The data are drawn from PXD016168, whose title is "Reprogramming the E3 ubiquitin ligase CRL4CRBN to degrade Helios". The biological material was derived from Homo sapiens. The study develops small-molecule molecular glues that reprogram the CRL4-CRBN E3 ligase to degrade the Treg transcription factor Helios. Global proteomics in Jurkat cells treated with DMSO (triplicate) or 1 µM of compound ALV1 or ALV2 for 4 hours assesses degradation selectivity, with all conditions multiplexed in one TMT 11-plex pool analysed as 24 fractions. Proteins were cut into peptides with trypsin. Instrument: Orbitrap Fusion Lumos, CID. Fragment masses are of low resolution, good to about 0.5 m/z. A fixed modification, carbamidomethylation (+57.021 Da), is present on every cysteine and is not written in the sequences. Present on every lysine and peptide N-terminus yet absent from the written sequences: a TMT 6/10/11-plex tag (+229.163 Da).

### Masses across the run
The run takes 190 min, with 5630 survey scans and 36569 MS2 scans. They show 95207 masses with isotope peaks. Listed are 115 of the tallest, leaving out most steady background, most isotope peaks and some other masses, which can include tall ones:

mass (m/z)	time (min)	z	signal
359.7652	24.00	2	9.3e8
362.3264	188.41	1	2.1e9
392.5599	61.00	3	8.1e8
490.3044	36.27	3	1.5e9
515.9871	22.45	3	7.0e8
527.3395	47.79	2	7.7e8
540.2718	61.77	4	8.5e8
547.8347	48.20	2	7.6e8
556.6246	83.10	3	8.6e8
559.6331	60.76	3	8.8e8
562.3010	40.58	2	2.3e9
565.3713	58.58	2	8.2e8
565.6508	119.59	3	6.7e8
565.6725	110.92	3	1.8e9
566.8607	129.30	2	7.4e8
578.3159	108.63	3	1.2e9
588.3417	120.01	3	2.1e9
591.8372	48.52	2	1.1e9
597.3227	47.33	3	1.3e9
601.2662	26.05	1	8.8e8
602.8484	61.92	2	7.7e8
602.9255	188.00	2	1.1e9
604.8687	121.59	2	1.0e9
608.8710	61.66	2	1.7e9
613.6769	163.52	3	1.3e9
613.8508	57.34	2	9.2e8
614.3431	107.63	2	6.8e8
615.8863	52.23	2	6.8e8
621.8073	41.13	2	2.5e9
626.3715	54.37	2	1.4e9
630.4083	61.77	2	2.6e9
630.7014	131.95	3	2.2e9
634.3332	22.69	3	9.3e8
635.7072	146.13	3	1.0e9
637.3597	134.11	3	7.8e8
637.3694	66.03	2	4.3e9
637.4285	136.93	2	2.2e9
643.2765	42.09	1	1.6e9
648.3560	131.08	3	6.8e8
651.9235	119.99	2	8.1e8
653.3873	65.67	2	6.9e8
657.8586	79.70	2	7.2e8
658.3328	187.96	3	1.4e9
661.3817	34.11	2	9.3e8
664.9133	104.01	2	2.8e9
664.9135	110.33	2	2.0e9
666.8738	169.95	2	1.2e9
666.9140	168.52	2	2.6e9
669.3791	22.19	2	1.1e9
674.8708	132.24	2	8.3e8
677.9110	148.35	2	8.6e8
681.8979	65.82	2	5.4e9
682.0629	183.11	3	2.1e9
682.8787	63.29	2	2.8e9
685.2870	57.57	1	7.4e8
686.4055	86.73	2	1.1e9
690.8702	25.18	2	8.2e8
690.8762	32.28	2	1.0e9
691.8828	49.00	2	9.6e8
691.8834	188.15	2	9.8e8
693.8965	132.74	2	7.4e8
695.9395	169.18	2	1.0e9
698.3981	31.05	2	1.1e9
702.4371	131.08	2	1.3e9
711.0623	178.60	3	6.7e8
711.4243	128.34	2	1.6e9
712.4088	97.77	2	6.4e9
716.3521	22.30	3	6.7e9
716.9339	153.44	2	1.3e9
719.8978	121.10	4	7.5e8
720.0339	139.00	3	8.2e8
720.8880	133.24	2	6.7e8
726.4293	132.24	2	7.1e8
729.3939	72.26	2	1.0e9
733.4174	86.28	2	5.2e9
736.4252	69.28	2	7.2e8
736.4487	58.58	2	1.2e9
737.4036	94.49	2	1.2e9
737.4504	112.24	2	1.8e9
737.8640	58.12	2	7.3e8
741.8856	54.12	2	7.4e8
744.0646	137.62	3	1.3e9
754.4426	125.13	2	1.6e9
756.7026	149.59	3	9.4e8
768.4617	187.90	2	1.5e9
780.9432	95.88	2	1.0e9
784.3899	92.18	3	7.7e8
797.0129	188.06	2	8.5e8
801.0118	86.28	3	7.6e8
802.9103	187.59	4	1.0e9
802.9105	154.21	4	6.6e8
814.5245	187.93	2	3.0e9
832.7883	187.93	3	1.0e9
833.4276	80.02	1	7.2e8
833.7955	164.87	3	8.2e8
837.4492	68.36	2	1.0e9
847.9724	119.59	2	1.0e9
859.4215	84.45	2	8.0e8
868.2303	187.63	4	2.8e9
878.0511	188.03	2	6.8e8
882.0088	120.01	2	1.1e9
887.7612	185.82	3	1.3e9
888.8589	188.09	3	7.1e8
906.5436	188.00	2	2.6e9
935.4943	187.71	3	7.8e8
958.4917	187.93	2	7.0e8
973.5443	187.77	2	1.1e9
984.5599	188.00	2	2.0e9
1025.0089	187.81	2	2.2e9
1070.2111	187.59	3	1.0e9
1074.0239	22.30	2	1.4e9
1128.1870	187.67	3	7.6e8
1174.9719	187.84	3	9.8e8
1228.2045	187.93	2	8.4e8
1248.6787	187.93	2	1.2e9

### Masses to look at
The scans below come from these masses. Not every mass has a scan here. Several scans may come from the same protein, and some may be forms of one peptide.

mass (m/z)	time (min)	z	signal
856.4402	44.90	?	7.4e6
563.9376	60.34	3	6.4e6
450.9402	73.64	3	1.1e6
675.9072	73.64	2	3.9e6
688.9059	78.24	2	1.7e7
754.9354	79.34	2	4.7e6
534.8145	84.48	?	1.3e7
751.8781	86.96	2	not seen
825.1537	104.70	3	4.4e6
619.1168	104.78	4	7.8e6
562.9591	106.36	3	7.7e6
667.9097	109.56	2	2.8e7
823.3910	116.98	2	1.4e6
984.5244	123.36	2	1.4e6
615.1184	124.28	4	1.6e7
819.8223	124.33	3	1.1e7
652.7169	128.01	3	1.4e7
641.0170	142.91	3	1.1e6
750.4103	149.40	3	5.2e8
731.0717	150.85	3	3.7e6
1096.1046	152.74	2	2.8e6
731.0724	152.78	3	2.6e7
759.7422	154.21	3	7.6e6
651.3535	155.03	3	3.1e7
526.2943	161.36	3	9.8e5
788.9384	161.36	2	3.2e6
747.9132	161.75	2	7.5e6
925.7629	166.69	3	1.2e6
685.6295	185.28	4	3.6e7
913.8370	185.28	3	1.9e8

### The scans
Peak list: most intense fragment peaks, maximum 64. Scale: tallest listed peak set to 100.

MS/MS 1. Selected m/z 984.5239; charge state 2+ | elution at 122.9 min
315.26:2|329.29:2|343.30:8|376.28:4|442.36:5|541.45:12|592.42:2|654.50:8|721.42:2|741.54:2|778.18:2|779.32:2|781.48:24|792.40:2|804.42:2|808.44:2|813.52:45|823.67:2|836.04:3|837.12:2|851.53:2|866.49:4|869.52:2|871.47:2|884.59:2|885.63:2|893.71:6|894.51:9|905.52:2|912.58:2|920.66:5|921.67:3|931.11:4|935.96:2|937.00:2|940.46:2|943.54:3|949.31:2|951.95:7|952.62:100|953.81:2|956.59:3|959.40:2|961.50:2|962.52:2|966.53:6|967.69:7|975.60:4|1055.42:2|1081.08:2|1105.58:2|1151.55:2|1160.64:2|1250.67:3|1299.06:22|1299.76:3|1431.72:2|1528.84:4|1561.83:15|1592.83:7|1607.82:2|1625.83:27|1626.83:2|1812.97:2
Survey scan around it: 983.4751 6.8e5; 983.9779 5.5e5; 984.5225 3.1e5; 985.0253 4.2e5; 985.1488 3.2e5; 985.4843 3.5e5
Ion assignments:
376.28: y1 +K
592.42: y3 +TD
721.42: y4 +E
808.44: y5 +S
1528.84: y11
1625.83: y12 +P
813.52: y12^2
343.30: b1 +I
1160.64: b8
1592.83: b12
1607.82: y12-H2O
804.42: y12-H2O^2
315.26: a1
975.60: parent-H2O^2
1626.83: y12 13C
Candidate: IPPSEM[+15.9949]FLSETDK
Confidence in the match: near certain
From: Cysteine--tRNA ligase, cytoplasmic (CARS1, P49589)

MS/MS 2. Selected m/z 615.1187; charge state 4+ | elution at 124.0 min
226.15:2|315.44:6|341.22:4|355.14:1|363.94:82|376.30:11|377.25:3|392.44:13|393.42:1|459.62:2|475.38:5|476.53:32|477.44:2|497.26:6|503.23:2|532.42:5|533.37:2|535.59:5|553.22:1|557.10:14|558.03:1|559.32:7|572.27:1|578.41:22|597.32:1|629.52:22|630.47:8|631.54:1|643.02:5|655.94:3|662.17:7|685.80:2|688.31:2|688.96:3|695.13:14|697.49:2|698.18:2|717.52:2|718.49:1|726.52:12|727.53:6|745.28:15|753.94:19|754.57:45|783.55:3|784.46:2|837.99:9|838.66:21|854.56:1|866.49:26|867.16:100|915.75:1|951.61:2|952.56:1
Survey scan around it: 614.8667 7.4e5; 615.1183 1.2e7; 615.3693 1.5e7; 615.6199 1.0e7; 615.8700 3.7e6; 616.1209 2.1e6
Ion assignments:
376.30: y1 +K
475.38: y2 +V
532.42: y3 +G
629.52: y4 +P
315.44: y4^2
726.52: y5 +P
363.94: y5^2
783.55: y6 +G
392.44: y6^2
476.53: y8^2 +PA
557.10: b6^2
753.94: b10^2
837.99: b12^2 +PA
866.49: b13^2 +G
377.25: y1 13C
533.37: y3 13C
630.47: y4 13C
727.53: y5 13C
Candidate: MEKPPAPPSLPAGPPGVK
Confidence in the match: near certain
From: Splicing factor 3A subunit 2 (SF3A2, Q15428)

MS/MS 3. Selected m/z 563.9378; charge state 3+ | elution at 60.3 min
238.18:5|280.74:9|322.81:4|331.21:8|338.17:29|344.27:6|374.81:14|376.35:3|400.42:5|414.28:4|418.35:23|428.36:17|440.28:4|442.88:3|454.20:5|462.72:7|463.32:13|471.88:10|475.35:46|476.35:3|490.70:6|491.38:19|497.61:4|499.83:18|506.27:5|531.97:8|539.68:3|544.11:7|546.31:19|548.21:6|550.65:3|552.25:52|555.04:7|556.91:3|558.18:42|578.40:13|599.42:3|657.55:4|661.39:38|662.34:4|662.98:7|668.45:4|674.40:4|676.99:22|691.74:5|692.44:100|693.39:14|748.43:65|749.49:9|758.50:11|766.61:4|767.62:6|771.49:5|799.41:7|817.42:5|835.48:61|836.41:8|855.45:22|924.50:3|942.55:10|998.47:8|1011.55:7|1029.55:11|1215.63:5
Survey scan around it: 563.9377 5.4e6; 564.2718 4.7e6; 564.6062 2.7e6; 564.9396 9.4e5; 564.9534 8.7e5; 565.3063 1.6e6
Ion assignments:
338.17: y2 +YR
475.35: y3 +H
238.18: y3^2
661.39: y4 +W
331.21: y4^2
748.43: y5 +S
374.81: y5^2
835.48: y6 +S
418.35: y6^2
998.47: y7 +Y
499.83: y7^2
556.91: y8^2 +N
344.27: b1 +N
491.38: b2 +F
578.40: b3 +S
692.44: b4 +N
855.45: b5 +Y
428.36: b5^2
942.55: b6 +S
471.88: b6^2
1029.55: b7 +S
1215.63: b8 +W
676.99: b9^2 +H
758.50: b10^2 +Y
817.42: y6-H2O
924.50: b6-H2O
1011.55: b7-H2O
506.27: b7-H2O^2
599.42: b8-H2O^2
463.32: a2
558.18: parent-H2O^3
476.35: y3 13C
662.34: y4 13C
693.39: b4 13C
749.49: y5 13C
836.41: y6 13C
Candidate: NFSNYSSWHYR
Confidence in the match: near certain
From: Geranylgeranyl transferase type-2 subunit alpha (RABGGTA, Q92696)

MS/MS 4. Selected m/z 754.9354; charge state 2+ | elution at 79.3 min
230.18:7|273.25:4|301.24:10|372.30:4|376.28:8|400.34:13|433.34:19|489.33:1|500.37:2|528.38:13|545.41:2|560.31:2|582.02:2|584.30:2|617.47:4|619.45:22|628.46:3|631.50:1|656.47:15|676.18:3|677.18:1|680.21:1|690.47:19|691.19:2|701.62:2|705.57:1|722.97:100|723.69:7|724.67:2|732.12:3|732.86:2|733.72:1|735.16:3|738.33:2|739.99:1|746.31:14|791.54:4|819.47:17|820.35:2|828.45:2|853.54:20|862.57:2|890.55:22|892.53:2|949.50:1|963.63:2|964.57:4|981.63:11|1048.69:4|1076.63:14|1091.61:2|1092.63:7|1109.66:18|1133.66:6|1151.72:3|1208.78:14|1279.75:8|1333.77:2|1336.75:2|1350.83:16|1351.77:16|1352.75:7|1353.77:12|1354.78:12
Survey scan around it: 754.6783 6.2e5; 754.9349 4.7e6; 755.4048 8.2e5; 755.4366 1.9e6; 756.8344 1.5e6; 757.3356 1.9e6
Ion assignments:
376.28: y1 +K
433.34: y2 +G
619.45: y3 +W
690.47: y4 +A
853.54: y5 +Y
981.63: y6 +Q
1109.66: y7 +Q
1208.78: y8 +V
301.24: b1 +A
400.34: b2 +V
528.38: b3 +Q
656.47: b4 +Q
819.47: b5 +Y
890.55: b6 +A
1076.63: b7 +W
1133.66: b8 +G
964.57: y6-NH3
1091.61: y7-H2O
1092.63: y7-NH3
273.25: a1
372.30: a2
500.37: a3
628.46: a4
791.54: a5
1048.69: a7
746.31: parent-H2O^2
820.35: b5 13C
Candidate: AVQQYAWGK
Confidence in the match: near certain
From: Mannose-6-phosphate isomerase (MPI, P34949)

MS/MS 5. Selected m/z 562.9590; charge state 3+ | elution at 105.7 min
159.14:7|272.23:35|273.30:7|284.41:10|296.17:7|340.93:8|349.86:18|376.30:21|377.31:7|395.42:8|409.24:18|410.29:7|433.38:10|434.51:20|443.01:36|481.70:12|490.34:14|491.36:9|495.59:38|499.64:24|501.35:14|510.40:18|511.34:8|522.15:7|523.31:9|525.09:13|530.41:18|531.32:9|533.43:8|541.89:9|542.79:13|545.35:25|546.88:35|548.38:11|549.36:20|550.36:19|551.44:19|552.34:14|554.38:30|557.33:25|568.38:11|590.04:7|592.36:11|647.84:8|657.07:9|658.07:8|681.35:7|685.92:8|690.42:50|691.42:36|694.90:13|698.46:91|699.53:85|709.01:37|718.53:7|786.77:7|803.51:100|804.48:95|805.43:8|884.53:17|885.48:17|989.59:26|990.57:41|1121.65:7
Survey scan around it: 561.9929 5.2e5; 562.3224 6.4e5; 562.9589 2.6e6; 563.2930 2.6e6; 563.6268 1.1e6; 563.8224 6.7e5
Ion assignments:
272.23: y2 +PR
409.24: y3 +H
510.40: y4 +T
284.41: y5^2 +G
698.46: y6 +M
349.86: y6^2
884.53: y7 +W
443.01: y7^2
499.64: y8^2 +L
376.30: y9^3 +E
490.34: b2 +PY
690.42: b4 +AE
803.51: b5 +L
989.59: b6 +W
495.59: b6^2
549.36: y5-H2O
340.93: y6-H2O^2
533.43: a3
557.33: parent-H2O^3
159.14: immonium W
511.34: y4 13C
Candidate: PYAELWMGTHPR
Confidence in the match: near certain
From: Mannose-6-phosphate isomerase (MPI, P34949)

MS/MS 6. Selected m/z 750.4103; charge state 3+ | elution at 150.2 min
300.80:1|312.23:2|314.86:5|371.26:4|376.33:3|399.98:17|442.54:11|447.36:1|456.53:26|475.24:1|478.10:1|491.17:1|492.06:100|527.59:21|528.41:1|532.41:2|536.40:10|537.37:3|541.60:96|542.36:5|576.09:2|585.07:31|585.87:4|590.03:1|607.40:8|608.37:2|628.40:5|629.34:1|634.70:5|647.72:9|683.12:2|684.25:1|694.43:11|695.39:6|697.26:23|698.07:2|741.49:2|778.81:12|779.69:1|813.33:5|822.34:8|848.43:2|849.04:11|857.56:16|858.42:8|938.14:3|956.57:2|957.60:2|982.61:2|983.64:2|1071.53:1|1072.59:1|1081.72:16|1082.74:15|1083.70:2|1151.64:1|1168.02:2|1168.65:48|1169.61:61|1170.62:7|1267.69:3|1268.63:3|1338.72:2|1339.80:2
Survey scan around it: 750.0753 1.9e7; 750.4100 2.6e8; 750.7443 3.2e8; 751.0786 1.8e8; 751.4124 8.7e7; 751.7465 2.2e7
Ion assignments:
376.33: y1 +K
536.40: y2 +C
607.40: y3 +A
694.43: y4 +S
956.57: y6 +VY
1168.65: y8 +PD
585.07: y8^2
1267.69: y9 +V
1338.72: y10 +A
628.40: b4
314.86: b4^2
741.49: b5 +I
371.26: b5^2
399.98: b6^2 +G
456.53: b7^2 +I
982.61: b8 +A
492.06: b8^2
1081.72: b9 +V
541.60: b9^2
647.72: b11^2 +PD
697.26: b12^2 +V
778.81: b13^2 +Y
848.43: b15-H2O^2
857.56: y5 or b15^2
537.37: y2 13C
608.37: y3 13C
629.34: b4 13C
695.39: y4 13C
957.60: y6 13C
1268.63: y9 13C
Candidate: GFGHIGIAVPDVYSACK
Confidence in the match: near certain
From: Lactoylglutathione lyase (GLO1, Q04760)

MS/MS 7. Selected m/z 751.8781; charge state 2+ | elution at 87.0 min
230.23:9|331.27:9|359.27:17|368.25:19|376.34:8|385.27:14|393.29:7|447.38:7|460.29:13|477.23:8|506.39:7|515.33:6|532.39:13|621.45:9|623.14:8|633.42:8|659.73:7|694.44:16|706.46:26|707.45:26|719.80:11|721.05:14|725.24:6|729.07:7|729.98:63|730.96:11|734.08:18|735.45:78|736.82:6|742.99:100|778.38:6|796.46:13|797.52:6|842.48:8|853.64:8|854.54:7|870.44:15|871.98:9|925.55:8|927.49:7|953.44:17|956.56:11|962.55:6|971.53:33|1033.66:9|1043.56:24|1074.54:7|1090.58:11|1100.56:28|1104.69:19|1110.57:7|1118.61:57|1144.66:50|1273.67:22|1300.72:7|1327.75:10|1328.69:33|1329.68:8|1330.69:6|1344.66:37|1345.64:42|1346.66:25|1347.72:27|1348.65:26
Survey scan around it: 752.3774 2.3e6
Ion assignments:
385.27: y3 +PLR
532.39: y4 +F
633.42: y5 +T
796.46: y6 +Y
956.56: y7 +C
1043.56: y8 +S
1144.66: y9 +T
359.27: b1 +E
460.29: b2 +T
707.45: b4 +SC
870.44: b5 +Y
971.53: b6 +T
1118.61: b7 +F
1328.69: b9 +PL
368.25: y3-NH3
515.33: y4-NH3
778.38: y6-H2O
953.44: b6-H2O
1100.56: b7-H2O
331.27: a1
842.48: a5
1090.58: a7
1300.72: a9
742.99: parent-H2O^2
797.52: y6 13C
1329.68: b9 13C
Candidate: ETSCYTFPLR
Confidence in the match: near certain
From: Ubiquitin carboxyl-terminal hydrolase 40 (USP40, Q9NVE5)

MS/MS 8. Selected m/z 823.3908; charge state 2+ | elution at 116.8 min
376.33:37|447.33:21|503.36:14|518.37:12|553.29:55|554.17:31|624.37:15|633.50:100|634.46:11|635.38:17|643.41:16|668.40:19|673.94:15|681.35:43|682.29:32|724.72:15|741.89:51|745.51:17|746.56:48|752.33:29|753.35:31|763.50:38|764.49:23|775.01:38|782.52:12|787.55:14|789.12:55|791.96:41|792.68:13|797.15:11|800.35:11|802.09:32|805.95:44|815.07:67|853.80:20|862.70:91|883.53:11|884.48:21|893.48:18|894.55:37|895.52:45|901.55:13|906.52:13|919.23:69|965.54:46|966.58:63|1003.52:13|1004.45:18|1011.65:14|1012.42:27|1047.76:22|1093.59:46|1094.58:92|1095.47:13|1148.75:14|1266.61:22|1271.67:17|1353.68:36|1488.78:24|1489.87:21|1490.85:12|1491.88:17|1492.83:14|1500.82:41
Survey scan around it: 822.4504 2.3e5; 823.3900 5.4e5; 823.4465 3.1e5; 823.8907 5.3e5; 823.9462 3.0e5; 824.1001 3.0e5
Ion assignments:
553.29: y5
681.35: y6 +Q
752.33: y7 +A
883.53: y8 +M
635.38: b3 +EYL
763.50: b4 +Q
894.55: b5 +M
965.54: b6 +A
1093.59: b7 +Q
745.51: b4-H2O
764.49: b4 13C
Candidate: EYLQMAQN[+0.9840]GSFQ
Confidence in the match: toss-up
From: Cysteine--tRNA ligase, cytoplasmic (CARS1, P49589), if the peptide is right

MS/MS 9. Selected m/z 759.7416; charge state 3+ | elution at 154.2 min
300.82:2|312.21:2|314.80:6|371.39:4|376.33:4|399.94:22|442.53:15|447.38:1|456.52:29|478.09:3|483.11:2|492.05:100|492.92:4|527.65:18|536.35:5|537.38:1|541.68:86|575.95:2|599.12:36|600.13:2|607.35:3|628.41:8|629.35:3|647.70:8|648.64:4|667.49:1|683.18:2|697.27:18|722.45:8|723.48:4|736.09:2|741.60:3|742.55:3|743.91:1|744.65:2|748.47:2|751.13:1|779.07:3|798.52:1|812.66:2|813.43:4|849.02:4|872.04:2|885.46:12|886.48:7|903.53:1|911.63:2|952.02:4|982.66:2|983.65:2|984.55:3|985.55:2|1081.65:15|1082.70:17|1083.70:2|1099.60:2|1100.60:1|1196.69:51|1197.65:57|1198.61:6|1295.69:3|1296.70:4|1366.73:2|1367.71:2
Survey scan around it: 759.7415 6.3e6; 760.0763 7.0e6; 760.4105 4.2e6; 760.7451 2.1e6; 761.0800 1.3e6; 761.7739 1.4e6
Against scan 6, the neutral mass is about 27.99 Da heavier. Recurring here: that scan's b8^2, b9, b9^2, b11^2, b12^2, y1, y2 and y3. Moved by the same mass, divided by the ion's charge: that scan's y4 to 722.45, y6 to 984.55, y8 to 1196.69, y8^2 to 599.12, y9 to 1295.69.
Ion assignments:
376.33: y1 +K
536.35: y2 +C
607.35: y3 +A
722.45: y4 +S[+27.9949]
885.46: y5 +Y
984.55: y6 +V
1099.60: y7 +D
1196.69: y8 +P
599.12: y8^2
1295.69: y9 +V
1366.73: y10 +A
628.41: b4
314.80: b4^2
741.60: b5 +I
371.39: b5^2
798.52: b6 +G
399.94: b6^2
456.52: b7^2 +I
982.66: b8 +A
492.05: b8^2
1081.65: b9 +V
541.68: b9^2
647.70: b11^2 +PD
697.27: b12^2 +V
537.38: y2 13C
629.35: b4 13C
886.48: y5 13C
985.55: y6 13C
Candidate: GFGHIGIAVPDVYS[+27.9949]ACK
Confidence in the match: very likely
From: Lactoylglutathione lyase (GLO1, Q04760)

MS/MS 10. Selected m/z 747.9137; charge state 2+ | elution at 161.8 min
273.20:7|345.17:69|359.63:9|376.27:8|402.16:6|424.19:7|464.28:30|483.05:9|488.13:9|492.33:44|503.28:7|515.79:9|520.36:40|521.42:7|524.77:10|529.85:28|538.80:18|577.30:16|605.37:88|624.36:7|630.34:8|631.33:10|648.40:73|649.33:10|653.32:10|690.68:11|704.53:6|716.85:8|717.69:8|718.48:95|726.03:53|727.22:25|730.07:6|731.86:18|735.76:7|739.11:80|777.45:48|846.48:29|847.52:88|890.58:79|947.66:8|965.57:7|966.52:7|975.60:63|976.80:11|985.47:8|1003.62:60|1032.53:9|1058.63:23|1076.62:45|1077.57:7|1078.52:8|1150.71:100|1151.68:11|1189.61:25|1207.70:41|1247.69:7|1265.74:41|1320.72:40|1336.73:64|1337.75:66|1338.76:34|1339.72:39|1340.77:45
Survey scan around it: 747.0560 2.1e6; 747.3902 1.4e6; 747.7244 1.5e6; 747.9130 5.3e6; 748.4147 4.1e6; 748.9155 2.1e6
Ion assignments:
520.36: y4
648.40: y5 +Q
777.45: y6 +Q[+0.9840]
890.58: y7 +L
1003.62: y8 +L
1150.71: y9 +F
345.17: b1 +D
492.33: b2 +F
605.37: b3 +L
718.48: b4 +L
847.52: b5 +Q[+0.9840]
975.60: b6 +Q
1076.62: b7 +T
1207.70: b8 +M
1320.72: b9 +L
402.16: y3-NH3
503.28: y4-NH3
630.34: y5-H2O
631.33: y5-NH3
985.47: y8-H2O
1058.63: b7-H2O
1189.61: b8-H2O
464.28: a2
577.30: a3
739.11: parent-H2O^2
521.42: y4 13C
649.33: y5 13C
976.80: b6 13C
1077.57: b7 13C
1151.68: y9 13C
Candidate: DFLLQ[+0.9840]QTMLR
Confidence in the match: very likely
Alternative assignments: DFLLQQ[+0.9840]TMLR, long shot
These differ only in where the modification sits.
From: Lactoylglutathione lyase (GLO1, Q04760)

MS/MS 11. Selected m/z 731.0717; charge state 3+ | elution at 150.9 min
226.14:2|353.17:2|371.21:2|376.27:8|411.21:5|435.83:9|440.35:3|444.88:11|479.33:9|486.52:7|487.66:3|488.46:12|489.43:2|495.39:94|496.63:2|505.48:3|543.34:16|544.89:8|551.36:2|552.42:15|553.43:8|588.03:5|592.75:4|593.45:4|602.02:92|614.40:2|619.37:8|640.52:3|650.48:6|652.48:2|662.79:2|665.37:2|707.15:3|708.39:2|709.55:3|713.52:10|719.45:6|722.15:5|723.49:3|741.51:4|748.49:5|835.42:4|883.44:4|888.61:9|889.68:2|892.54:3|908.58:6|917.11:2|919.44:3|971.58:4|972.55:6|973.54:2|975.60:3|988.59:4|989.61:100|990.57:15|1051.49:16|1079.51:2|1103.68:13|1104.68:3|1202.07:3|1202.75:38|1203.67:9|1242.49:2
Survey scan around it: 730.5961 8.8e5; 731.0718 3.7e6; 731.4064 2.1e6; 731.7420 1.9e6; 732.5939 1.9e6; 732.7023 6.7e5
Ion assignments:
376.27: y1 +K
505.48: y2 +E
619.37: y3 +N
748.49: y4 +E
835.42: y5 +S
892.54: y6 +G
989.61: y7 +P
495.39: y7^2
544.89: y8^2 +V
652.48: y10^2 +SQ
440.35: b2 +PL
640.52: b4 +LS
741.51: b5 +T
888.61: b6 +F
444.88: b6^2
975.60: b7 +S
1103.68: b8 +Q
552.42: b8^2
1202.75: b9 +V
602.02: b9^2
650.48: b10^2 +P
908.58: b15^2
971.58: y7-H2O
972.55: y7-NH3
723.49: b5-H2O
543.34: b8-H2O^2
488.46: b7^2 or y2-NH3
713.52: a5 or b12-H2O^2
889.68: b6 13C
973.54: y7-NH3 13C
990.57: y7 13C
1104.68: b8 13C
1203.67: b9 13C
Candidate: PLLSTFSQVPGSENEK
Confidence in the match: near certain
From: THO complex subunit 1 (THOC1, Q96FV9)

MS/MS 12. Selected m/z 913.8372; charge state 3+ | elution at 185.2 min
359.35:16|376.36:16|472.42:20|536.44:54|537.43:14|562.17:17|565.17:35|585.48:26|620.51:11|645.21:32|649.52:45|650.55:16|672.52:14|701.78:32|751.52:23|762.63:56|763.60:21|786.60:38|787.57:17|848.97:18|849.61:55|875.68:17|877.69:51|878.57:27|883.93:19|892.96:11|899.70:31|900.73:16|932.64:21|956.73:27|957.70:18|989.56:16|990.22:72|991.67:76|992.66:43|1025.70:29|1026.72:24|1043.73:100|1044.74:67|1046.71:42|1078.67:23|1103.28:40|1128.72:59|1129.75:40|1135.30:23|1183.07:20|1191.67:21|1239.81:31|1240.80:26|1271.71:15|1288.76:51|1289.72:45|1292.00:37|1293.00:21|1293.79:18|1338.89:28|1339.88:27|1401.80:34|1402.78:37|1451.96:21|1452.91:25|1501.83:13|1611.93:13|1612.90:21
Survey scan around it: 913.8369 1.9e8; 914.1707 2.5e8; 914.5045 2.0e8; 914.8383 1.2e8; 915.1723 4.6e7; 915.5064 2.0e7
Ion assignments:
376.36: y1 +K
536.44: y2 +C
649.52: y3 +L
762.63: y4 +L
877.69: y5 +D
991.67: y6 +N
1128.72: y7 +H
565.17: y7^2
1288.76: y8 +C
645.21: y8^2
1401.80: y9 +L
701.78: y9^2
848.97: y12^2 +PVV
892.96: y13^2 +S
359.35: b1 +E
472.42: b2 +I
585.48: b3 +L
672.52: b4 +S
786.60: b5 +N
899.70: b6 +L
956.73: b7 +G
1043.73: b8 +S
1239.81: b10 +PV
620.51: b10^2
1338.89: b11 +V
1451.96: b12 +L
1611.93: b13 +C
989.56: b16^2 +HND
1271.71: y8-NH3
1025.70: b8-H2O or y16-H2O^2
537.43: y2 13C
650.55: y3 13C
763.60: y4 13C
787.57: b5 13C
878.57: y5 13C
900.73: b6 13C
957.70: b7 13C
992.66: y6 13C
1044.74: b8 13C
1129.75: y7 13C
1240.80: b10 13C
1289.72: y8 13C
1339.88: b11 13C
1402.78: y9 13C
Candidate: EILSNLGSPVVLCHNDLLCK
Confidence in the match: near certain
From: Ethanolamine kinase 1 (ETNK1, Q9HBU6)

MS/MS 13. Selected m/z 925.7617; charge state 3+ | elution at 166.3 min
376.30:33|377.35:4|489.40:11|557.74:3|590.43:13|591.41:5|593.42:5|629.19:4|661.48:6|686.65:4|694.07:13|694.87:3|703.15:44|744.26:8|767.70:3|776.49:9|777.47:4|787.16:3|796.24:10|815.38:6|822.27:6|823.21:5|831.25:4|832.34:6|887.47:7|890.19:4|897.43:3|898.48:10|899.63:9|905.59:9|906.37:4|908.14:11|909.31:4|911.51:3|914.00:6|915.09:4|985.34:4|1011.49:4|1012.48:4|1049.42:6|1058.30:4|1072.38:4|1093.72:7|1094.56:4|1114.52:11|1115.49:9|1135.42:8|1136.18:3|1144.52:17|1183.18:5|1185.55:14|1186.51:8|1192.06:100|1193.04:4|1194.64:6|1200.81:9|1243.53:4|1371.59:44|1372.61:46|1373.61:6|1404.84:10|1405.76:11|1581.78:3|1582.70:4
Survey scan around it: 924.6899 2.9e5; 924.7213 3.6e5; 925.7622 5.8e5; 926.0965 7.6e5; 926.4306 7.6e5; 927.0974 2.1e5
Ion assignments:
376.30: y1 +K
489.40: y2 +L
590.43: y3 +T
661.48: y4 +A
776.49: y5 +D
905.59: y6 +E
1194.64: y8 +CE
1404.84: y10 +PL
703.15: y10^2
796.24: y12^2 +GE
985.34: b5
1114.52: b6 +E
1185.55: b7 +A
1371.59: b9 +GE
1581.78: b11 +PL
1093.72: b16^2
1200.81: b18^2 +TL
694.07: y10-H2O^2
1135.42: b17-H2O^2 or b17-NH3^2
377.35: y1 13C
591.41: y3 13C
777.47: y5 13C
1115.49: b6 13C
1186.51: b7 13C
1372.61: b9 13C
1405.76: y10 13C
1582.70: b11 13C
Candidate: MDWCYEAGEPLCEEDATLK
Confidence in the match: near certain
From: Ubiquitin carboxyl-terminal hydrolase 40 (USP40, Q9NVE5)

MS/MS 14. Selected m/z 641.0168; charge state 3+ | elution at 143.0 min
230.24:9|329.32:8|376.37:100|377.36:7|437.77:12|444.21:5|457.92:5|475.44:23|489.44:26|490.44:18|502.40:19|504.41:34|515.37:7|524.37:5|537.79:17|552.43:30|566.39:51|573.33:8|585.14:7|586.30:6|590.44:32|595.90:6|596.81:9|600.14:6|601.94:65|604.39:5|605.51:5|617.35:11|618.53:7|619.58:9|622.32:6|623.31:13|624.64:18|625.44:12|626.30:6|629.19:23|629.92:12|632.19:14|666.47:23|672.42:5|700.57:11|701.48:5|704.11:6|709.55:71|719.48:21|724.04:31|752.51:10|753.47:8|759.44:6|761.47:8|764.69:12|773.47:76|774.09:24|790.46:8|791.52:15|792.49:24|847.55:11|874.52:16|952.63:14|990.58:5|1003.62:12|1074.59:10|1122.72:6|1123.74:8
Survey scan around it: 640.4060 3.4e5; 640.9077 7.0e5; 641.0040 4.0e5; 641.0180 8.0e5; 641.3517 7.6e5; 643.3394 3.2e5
Ion assignments:
376.37: y1 +K
475.44: y2 +V
590.44: y3 +D
719.48: y4 +E
790.46: y5 +A
847.55: y6 +G
524.37: y8^2 +EA
761.47: b5
874.52: b6 +I
1003.62: b7 +E
502.40: b7^2
1074.59: b8 +A
537.79: b8^2
566.39: b9^2 +G
601.94: b10^2 +A
666.47: b11^2 +E
724.04: b12^2 +D
773.47: b13^2 +V
672.42: b4-H2O
377.36: y1 13C
Candidate: ALEM[+15.9949]AIEAGAEDVK
Confidence in the match: near certain
From: Translational activator of cytochrome c oxidase 1 (TACO1, Q9BSH4)

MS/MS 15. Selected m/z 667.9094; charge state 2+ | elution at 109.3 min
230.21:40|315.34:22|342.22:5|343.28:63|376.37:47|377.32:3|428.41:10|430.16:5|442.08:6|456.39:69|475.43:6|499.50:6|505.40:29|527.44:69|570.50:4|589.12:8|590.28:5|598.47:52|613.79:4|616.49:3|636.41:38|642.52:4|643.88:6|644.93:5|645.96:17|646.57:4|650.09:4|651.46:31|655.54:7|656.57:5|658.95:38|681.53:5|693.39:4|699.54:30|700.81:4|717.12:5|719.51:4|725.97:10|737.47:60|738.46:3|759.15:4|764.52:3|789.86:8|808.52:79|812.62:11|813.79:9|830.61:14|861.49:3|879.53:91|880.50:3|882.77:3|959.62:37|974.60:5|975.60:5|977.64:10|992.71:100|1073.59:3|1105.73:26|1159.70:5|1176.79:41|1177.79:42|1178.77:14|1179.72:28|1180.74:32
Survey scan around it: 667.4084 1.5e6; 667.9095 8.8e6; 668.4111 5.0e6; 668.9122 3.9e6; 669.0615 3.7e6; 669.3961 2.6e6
Ion assignments:
376.37: y1 +K
505.40: y2 +E
636.41: y3 +M
737.47: y4 +T
808.52: y5 +A
879.53: y6 +A
992.71: y7 +L
343.28: b1 +L
456.39: b2 +L
527.44: b3 +A
598.47: b4 +A
699.54: b5 +T
830.61: b6 +M
959.62: b7 +E
719.51: y4-H2O
861.49: y6-H2O
974.60: y7-H2O
681.53: b5-H2O
812.62: b6-H2O
315.34: a1
428.41: a2
499.50: a3
570.50: a4
658.95: parent-H2O^2
377.32: y1 13C
738.46: y4 13C
880.50: y6 13C
Candidate: LLAATMEK
Confidence in the match: near certain
From: E3 ubiquitin-protein ligase HECTD1 (HECTD1, Q9ULT8)

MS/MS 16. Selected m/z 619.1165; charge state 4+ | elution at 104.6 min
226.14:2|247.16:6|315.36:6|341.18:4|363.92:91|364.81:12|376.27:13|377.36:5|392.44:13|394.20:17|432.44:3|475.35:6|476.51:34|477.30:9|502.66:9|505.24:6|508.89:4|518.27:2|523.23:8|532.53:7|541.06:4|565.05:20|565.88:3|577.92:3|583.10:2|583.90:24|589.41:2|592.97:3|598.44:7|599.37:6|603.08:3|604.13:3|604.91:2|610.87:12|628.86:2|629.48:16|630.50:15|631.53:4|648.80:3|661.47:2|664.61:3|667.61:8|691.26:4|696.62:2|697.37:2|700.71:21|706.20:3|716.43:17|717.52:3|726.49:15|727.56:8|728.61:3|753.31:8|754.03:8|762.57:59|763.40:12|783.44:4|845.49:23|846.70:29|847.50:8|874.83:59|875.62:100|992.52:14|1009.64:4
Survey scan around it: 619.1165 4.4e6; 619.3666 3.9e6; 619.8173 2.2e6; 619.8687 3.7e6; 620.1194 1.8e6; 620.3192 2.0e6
Compared with scan 2, this peptide measures about 15.99 Da heavier. The peaks in common include scan 2's y2, y3, y4, y5, y5^2, y6, y6^2 and y8^2. Moved by the same mass, divided by the ion's charge: scan 2's b6^2 to 565.05, b13^2 to 874.83.
Ion assignments:
376.27: y1 +K
475.35: y2 +V
532.53: y3 +G
629.48: y4 +P
726.49: y5 +P
363.92: y5^2
783.44: y6 +G
392.44: y6^2
476.51: y8^2 +PA
565.05: b6^2
874.83: b13^2
845.49: b3-H2O
727.56: y5 13C
Candidate: M[+15.9949]EKPPAPPSLPAGPPGVK
Confidence in the match: near certain
From: Splicing factor 3A subunit 2 (SF3A2, Q15428)

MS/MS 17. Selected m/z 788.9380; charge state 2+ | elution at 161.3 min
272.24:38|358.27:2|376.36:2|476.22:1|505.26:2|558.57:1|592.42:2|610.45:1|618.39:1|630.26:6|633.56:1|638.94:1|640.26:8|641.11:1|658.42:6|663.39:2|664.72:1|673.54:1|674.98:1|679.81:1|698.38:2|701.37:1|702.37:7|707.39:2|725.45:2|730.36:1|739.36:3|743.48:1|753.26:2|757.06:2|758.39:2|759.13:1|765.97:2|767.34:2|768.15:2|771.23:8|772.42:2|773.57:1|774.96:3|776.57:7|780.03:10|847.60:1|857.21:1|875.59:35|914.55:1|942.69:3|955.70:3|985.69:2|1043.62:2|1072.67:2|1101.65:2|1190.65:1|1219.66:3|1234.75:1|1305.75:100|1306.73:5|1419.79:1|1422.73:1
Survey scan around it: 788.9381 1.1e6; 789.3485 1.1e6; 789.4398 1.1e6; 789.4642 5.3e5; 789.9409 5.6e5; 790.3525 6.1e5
Ion assignments:
272.24: y2 +PR
702.37: y6
1219.66: y11
663.39: b4
776.57: b5 +L
875.59: b6 +V
1305.75: b10
955.70: b7-NH3
780.03: parent-H2O^2
1306.73: b10 13C
Candidate: QFSALVPAFDPR
Confidence in the match: near certain
From: E3 ubiquitin-protein ligase HECTD1 (HECTD1, Q9ULT8)

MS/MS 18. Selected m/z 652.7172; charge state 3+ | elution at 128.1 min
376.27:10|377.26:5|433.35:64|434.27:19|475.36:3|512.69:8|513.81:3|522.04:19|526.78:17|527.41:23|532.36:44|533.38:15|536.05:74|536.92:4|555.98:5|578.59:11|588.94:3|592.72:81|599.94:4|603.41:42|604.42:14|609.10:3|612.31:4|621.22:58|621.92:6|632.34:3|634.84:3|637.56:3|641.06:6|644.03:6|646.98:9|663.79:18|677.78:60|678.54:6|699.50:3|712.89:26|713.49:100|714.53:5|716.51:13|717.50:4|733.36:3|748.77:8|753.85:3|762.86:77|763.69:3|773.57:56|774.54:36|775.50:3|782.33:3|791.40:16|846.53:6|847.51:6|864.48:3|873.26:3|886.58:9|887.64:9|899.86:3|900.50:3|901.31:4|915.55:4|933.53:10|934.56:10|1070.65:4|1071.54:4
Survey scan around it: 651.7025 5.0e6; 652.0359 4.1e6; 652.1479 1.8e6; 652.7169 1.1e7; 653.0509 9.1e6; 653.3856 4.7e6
Ion assignments:
376.27: y1 +K
433.35: y2 +G
532.36: y3 +V
603.41: y4 +A
716.51: y5 +L
773.57: y6 +G
886.58: y7 +I
512.69: y8^2 +H
555.98: y9^2 +S
733.36: b4
846.53: b5 +I
933.53: b6 +S
1070.65: b7 +H
536.05: b7^2
592.72: b8^2 +I
621.22: b9^2 +G
677.78: b10^2 +L
712.89: b11^2 +A
762.86: b12^2 +V
791.40: b13^2 +G
699.50: y5-NH3
915.55: b6-H2O
526.78: b7-H2O^2
646.98: parent-H2O^3
434.27: y2 13C
533.38: y3 13C
604.42: y4 13C
717.50: y5 13C
774.54: y6 13C
1071.54: b7 13C
Candidate: TIECISHIGLAVGK
Confidence in the match: near certain
From: Ran-binding protein 6 (RANBP6, O60518)

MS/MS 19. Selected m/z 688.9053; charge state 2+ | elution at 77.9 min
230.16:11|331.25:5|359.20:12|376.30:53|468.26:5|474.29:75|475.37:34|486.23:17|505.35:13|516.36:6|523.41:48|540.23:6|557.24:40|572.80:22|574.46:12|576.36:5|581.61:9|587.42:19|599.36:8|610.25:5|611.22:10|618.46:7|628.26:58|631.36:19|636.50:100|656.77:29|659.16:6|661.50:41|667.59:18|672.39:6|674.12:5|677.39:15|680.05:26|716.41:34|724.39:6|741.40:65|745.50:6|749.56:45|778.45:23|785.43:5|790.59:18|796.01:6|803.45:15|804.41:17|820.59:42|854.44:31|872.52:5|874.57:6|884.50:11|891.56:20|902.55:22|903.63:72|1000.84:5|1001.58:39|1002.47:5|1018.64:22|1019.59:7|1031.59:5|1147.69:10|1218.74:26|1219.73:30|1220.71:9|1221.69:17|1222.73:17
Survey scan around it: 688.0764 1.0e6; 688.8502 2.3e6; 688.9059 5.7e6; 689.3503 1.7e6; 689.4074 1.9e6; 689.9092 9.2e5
Ion assignments:
376.30: y1 +K
574.46: y3 +VV
661.50: y4 +S
790.59: y5 +E
903.63: y6 +L
1018.64: y7 +D
359.20: b1 +E
474.29: b2 +D
587.42: b3 +L
716.41: b4 +E
803.45: b5 +S
902.55: b6 +V
1001.58: b7 +V
785.43: b5-H2O
884.50: b6-H2O
874.57: a6
680.05: parent-H2O^2
1002.47: b7 13C
1019.59: y7 13C
Candidate: EDLESVVK
Confidence in the match: near certain
From: Rab proteins geranylgeranyltransferase component A 2 (CHML, P26374)

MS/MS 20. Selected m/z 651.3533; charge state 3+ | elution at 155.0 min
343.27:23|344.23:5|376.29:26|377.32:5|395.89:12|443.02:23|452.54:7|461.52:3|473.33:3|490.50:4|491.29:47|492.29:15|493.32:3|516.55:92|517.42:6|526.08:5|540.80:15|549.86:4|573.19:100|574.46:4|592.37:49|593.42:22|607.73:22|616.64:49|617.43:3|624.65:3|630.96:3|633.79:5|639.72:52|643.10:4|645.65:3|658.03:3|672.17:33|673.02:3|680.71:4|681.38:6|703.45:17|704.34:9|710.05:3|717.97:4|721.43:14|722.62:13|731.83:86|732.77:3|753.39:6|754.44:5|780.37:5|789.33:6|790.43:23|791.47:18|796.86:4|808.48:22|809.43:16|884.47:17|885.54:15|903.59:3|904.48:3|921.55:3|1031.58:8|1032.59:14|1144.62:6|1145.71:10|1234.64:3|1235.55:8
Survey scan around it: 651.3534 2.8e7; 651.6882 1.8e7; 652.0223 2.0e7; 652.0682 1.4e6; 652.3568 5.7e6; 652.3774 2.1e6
Compared with scan 1, this peptide measures about 16.00 Da lighter. The peaks in common include scan 1's b1, y1, y3, y4 and y5. Shifted by that mass: that scan's b8 to 1144.62.
Ion assignments:
376.29: y1 +K
491.29: y2 +D
592.37: y3 +T
721.43: y4 +E
808.48: y5 +S
921.55: y6 +L
461.52: y6^2
343.27: b1 +I
753.39: b5
884.47: b6 +M
443.02: b6^2
1031.58: b7 +F
516.55: b7^2
1144.62: b8 +L
573.19: b8^2
616.64: b9^2 +S
731.83: b11^2 +ET
473.33: y2-H2O
703.45: y4-H2O
790.43: y5-H2O
672.17: b10-H2O^2
377.32: y1 13C
492.29: y2 13C
593.42: y3 13C
Candidate: IPPSEMFLSETDK
Confidence in the match: near certain
From: Cysteine--tRNA ligase, cytoplasmic (CARS1, P49589)

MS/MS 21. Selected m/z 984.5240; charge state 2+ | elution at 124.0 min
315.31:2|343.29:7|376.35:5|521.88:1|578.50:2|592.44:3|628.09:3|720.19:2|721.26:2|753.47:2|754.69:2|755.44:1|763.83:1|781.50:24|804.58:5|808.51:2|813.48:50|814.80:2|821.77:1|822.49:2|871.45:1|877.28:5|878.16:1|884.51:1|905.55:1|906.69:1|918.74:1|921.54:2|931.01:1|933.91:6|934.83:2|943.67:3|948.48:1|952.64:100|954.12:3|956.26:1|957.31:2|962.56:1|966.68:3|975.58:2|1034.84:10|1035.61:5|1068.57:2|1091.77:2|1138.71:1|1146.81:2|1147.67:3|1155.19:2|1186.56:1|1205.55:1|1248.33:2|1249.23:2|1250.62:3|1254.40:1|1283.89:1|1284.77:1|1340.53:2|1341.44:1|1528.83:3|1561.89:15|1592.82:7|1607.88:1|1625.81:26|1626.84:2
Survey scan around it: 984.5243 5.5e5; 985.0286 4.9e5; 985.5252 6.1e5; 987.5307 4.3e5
Same precursor as scan 1. The peaks in common include that scan's b1, b12, y1, y3, y5, y11, y12 and y12^2.
Ion assignments:
376.35: y1 +K
592.44: y3 +TD
808.51: y5 +SE
1528.83: y11
1625.81: y12 +P
813.48: y12^2
343.29: b1 +I
1592.82: b12
804.58: y12-H2O^2
315.31: a1
975.58: parent-H2O^2
1626.84: y12 13C
Candidate: IPPSEM[+15.9949]FLSETDK
Confidence in the match: near certain
From: Cysteine--tRNA ligase, cytoplasmic (CARS1, P49589)

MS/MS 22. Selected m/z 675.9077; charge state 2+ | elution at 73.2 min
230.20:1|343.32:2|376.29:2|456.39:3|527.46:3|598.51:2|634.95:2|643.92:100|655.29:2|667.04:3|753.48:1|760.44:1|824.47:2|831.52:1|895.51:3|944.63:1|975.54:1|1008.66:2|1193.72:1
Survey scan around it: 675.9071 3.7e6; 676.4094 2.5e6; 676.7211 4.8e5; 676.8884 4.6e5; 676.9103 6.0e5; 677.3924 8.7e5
Compared with scan 15, the neutral mass is about 16.00 Da heavier. Shared peaks include that scan's b1, b2, b3, b4 and y1. Shifted by that mass: scan 15's b7 to 975.54, y6 to 895.51, y7 to 1008.66.
Ion assignments:
376.29: y1 +K
895.51: y6
1008.66: y7 +L
343.32: b1 +L
456.39: b2 +L
527.46: b3 +A
598.51: b4 +A
975.54: b7 +TM[+15.9949]E
667.04: parent-H2O^2
Candidate: LLAATM[+15.9949]EK
Confidence in the match: very likely
From: E3 ubiquitin-protein ligase HECTD1 (HECTD1, Q9ULT8)

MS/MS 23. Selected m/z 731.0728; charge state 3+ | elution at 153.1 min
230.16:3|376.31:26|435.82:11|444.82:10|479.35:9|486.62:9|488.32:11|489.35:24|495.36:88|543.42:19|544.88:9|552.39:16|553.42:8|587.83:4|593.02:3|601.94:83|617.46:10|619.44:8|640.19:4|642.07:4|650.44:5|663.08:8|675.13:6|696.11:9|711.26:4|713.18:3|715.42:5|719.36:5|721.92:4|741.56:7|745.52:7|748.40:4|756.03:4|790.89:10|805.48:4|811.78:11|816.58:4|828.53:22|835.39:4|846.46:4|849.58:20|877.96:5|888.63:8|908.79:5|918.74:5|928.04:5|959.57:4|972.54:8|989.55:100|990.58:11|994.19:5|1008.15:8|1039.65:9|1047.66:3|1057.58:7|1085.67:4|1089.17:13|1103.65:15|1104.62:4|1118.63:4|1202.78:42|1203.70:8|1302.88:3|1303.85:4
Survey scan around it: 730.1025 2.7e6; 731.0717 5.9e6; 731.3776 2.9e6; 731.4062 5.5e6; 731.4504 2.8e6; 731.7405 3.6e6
Same precursor as scan 11, but 2 min later. Shared peaks include scan 11's b10^2, y1, y3, y4, y5, y7, y7^2 and y8^2.
Ion assignments:
376.31: y1 +K
619.44: y3 +NE
748.40: y4 +E
835.39: y5 +S
989.55: y7 +PG
495.36: y7^2
544.88: y8^2 +V
1303.85: y10 +SQ
741.56: b5
888.63: b6 +F
444.82: b6^2
1103.65: b8 +SQ
552.39: b8^2
1202.78: b9 +V
601.94: b9^2
650.44: b10^2 +P
972.54: y7-NH3
1085.67: b8-H2O
543.42: b8-H2O^2
593.02: b9-H2O^2
488.32: y2-NH3 or b7^2
990.58: y7 13C
1104.62: b8 13C
1203.70: b9 13C
Candidate: PLLSTFSQVPGSENEK
Confidence in the match: near certain
From: THO complex subunit 1 (THOC1, Q96FV9)

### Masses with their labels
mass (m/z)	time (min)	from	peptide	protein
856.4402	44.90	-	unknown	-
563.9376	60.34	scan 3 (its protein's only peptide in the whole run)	NFSNYSSWHYR	RABGGTA (rests on one peptide)
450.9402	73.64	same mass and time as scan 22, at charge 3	LLAATM[+15.9949]EK	HECTD1
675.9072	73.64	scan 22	LLAATM[+15.9949]EK	HECTD1
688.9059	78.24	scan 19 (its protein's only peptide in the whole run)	EDLESVVK	CHML (rests on one peptide)
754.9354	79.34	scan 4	AVQQYAWGK	MPI
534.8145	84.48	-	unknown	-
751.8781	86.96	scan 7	ETSCYTFPLR	USP40
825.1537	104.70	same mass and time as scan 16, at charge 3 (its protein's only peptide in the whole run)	M[+15.9949]EKPPAPPSLPAGPPGVK	SF3A2 (rests on one peptide)
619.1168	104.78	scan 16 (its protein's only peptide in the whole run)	M[+15.9949]EKPPAPPSLPAGPPGVK	SF3A2 (rests on one peptide)
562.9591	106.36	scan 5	PYAELWMGTHPR	MPI
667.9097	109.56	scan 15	LLAATMEK	HECTD1
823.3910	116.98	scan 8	EYLQMAQN[+0.9840]GSFQ (uncertain)	CARS1, if the peptide is right
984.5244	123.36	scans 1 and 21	IPPSEM[+15.9949]FLSETDK	CARS1
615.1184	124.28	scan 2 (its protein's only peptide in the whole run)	MEKPPAPPSLPAGPPGVK	SF3A2 (rests on one peptide)
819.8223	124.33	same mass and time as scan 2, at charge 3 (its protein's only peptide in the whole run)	MEKPPAPPSLPAGPPGVK	SF3A2 (rests on one peptide)
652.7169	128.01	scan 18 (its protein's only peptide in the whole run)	TIECISHIGLAVGK	RANBP6 (rests on one peptide)
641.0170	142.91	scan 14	ALEM[+15.9949]AIEAGAEDVK	TACO1
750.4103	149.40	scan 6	GFGHIGIAVPDVYSACK	GLO1
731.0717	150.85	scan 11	PLLSTFSQVPGSENEK	THOC1
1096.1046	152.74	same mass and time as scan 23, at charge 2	PLLSTFSQVPGSENEK	THOC1
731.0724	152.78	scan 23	PLLSTFSQVPGSENEK	THOC1
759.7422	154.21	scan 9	GFGHIGIAVPDVYS[+27.9949]ACK	GLO1
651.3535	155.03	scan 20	IPPSEMFLSETDK	CARS1
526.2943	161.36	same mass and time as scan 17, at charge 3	QFSALVPAFDPR	HECTD1
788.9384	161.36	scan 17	QFSALVPAFDPR	HECTD1
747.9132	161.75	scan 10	DFLLQ[+0.9840]QTMLR (site uncertain)	GLO1
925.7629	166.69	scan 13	MDWCYEAGEPLCEEDATLK	USP40
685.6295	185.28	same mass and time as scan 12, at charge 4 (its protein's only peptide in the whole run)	EILSNLGSPVVLCHNDLLCK	ETNK1 (rests on one peptide)
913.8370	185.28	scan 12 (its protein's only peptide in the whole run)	EILSNLGSPVVLCHNDLLCK	ETNK1 (rests on one peptide)

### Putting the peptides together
- Scans 4 and 5: 2 peptides of Mannose-6-phosphate isomerase (MPI, P34949). These scans cover residues 12-20 and 45-56 of its 423 residues.
- Scans 6, 9 and 10: 2 peptides of Lactoylglutathione lyase (GLO1, Q04760). These scans cover residues 29-38 and 124-140 of its 184 residues.
- Scans 7 and 13: 2 peptides of Ubiquitin carboxyl-terminal hydrolase 40 (USP40, Q9NVE5). These scans cover residues 261-270 and 891-909 of its 1235 residues.
- Scans 15, 17 and 22: 2 peptides of E3 ubiquitin-protein ligase HECTD1 (HECTD1, Q9ULT8). These scans cover residues 1770-1781 and 2598-2605 of its 2610 residues.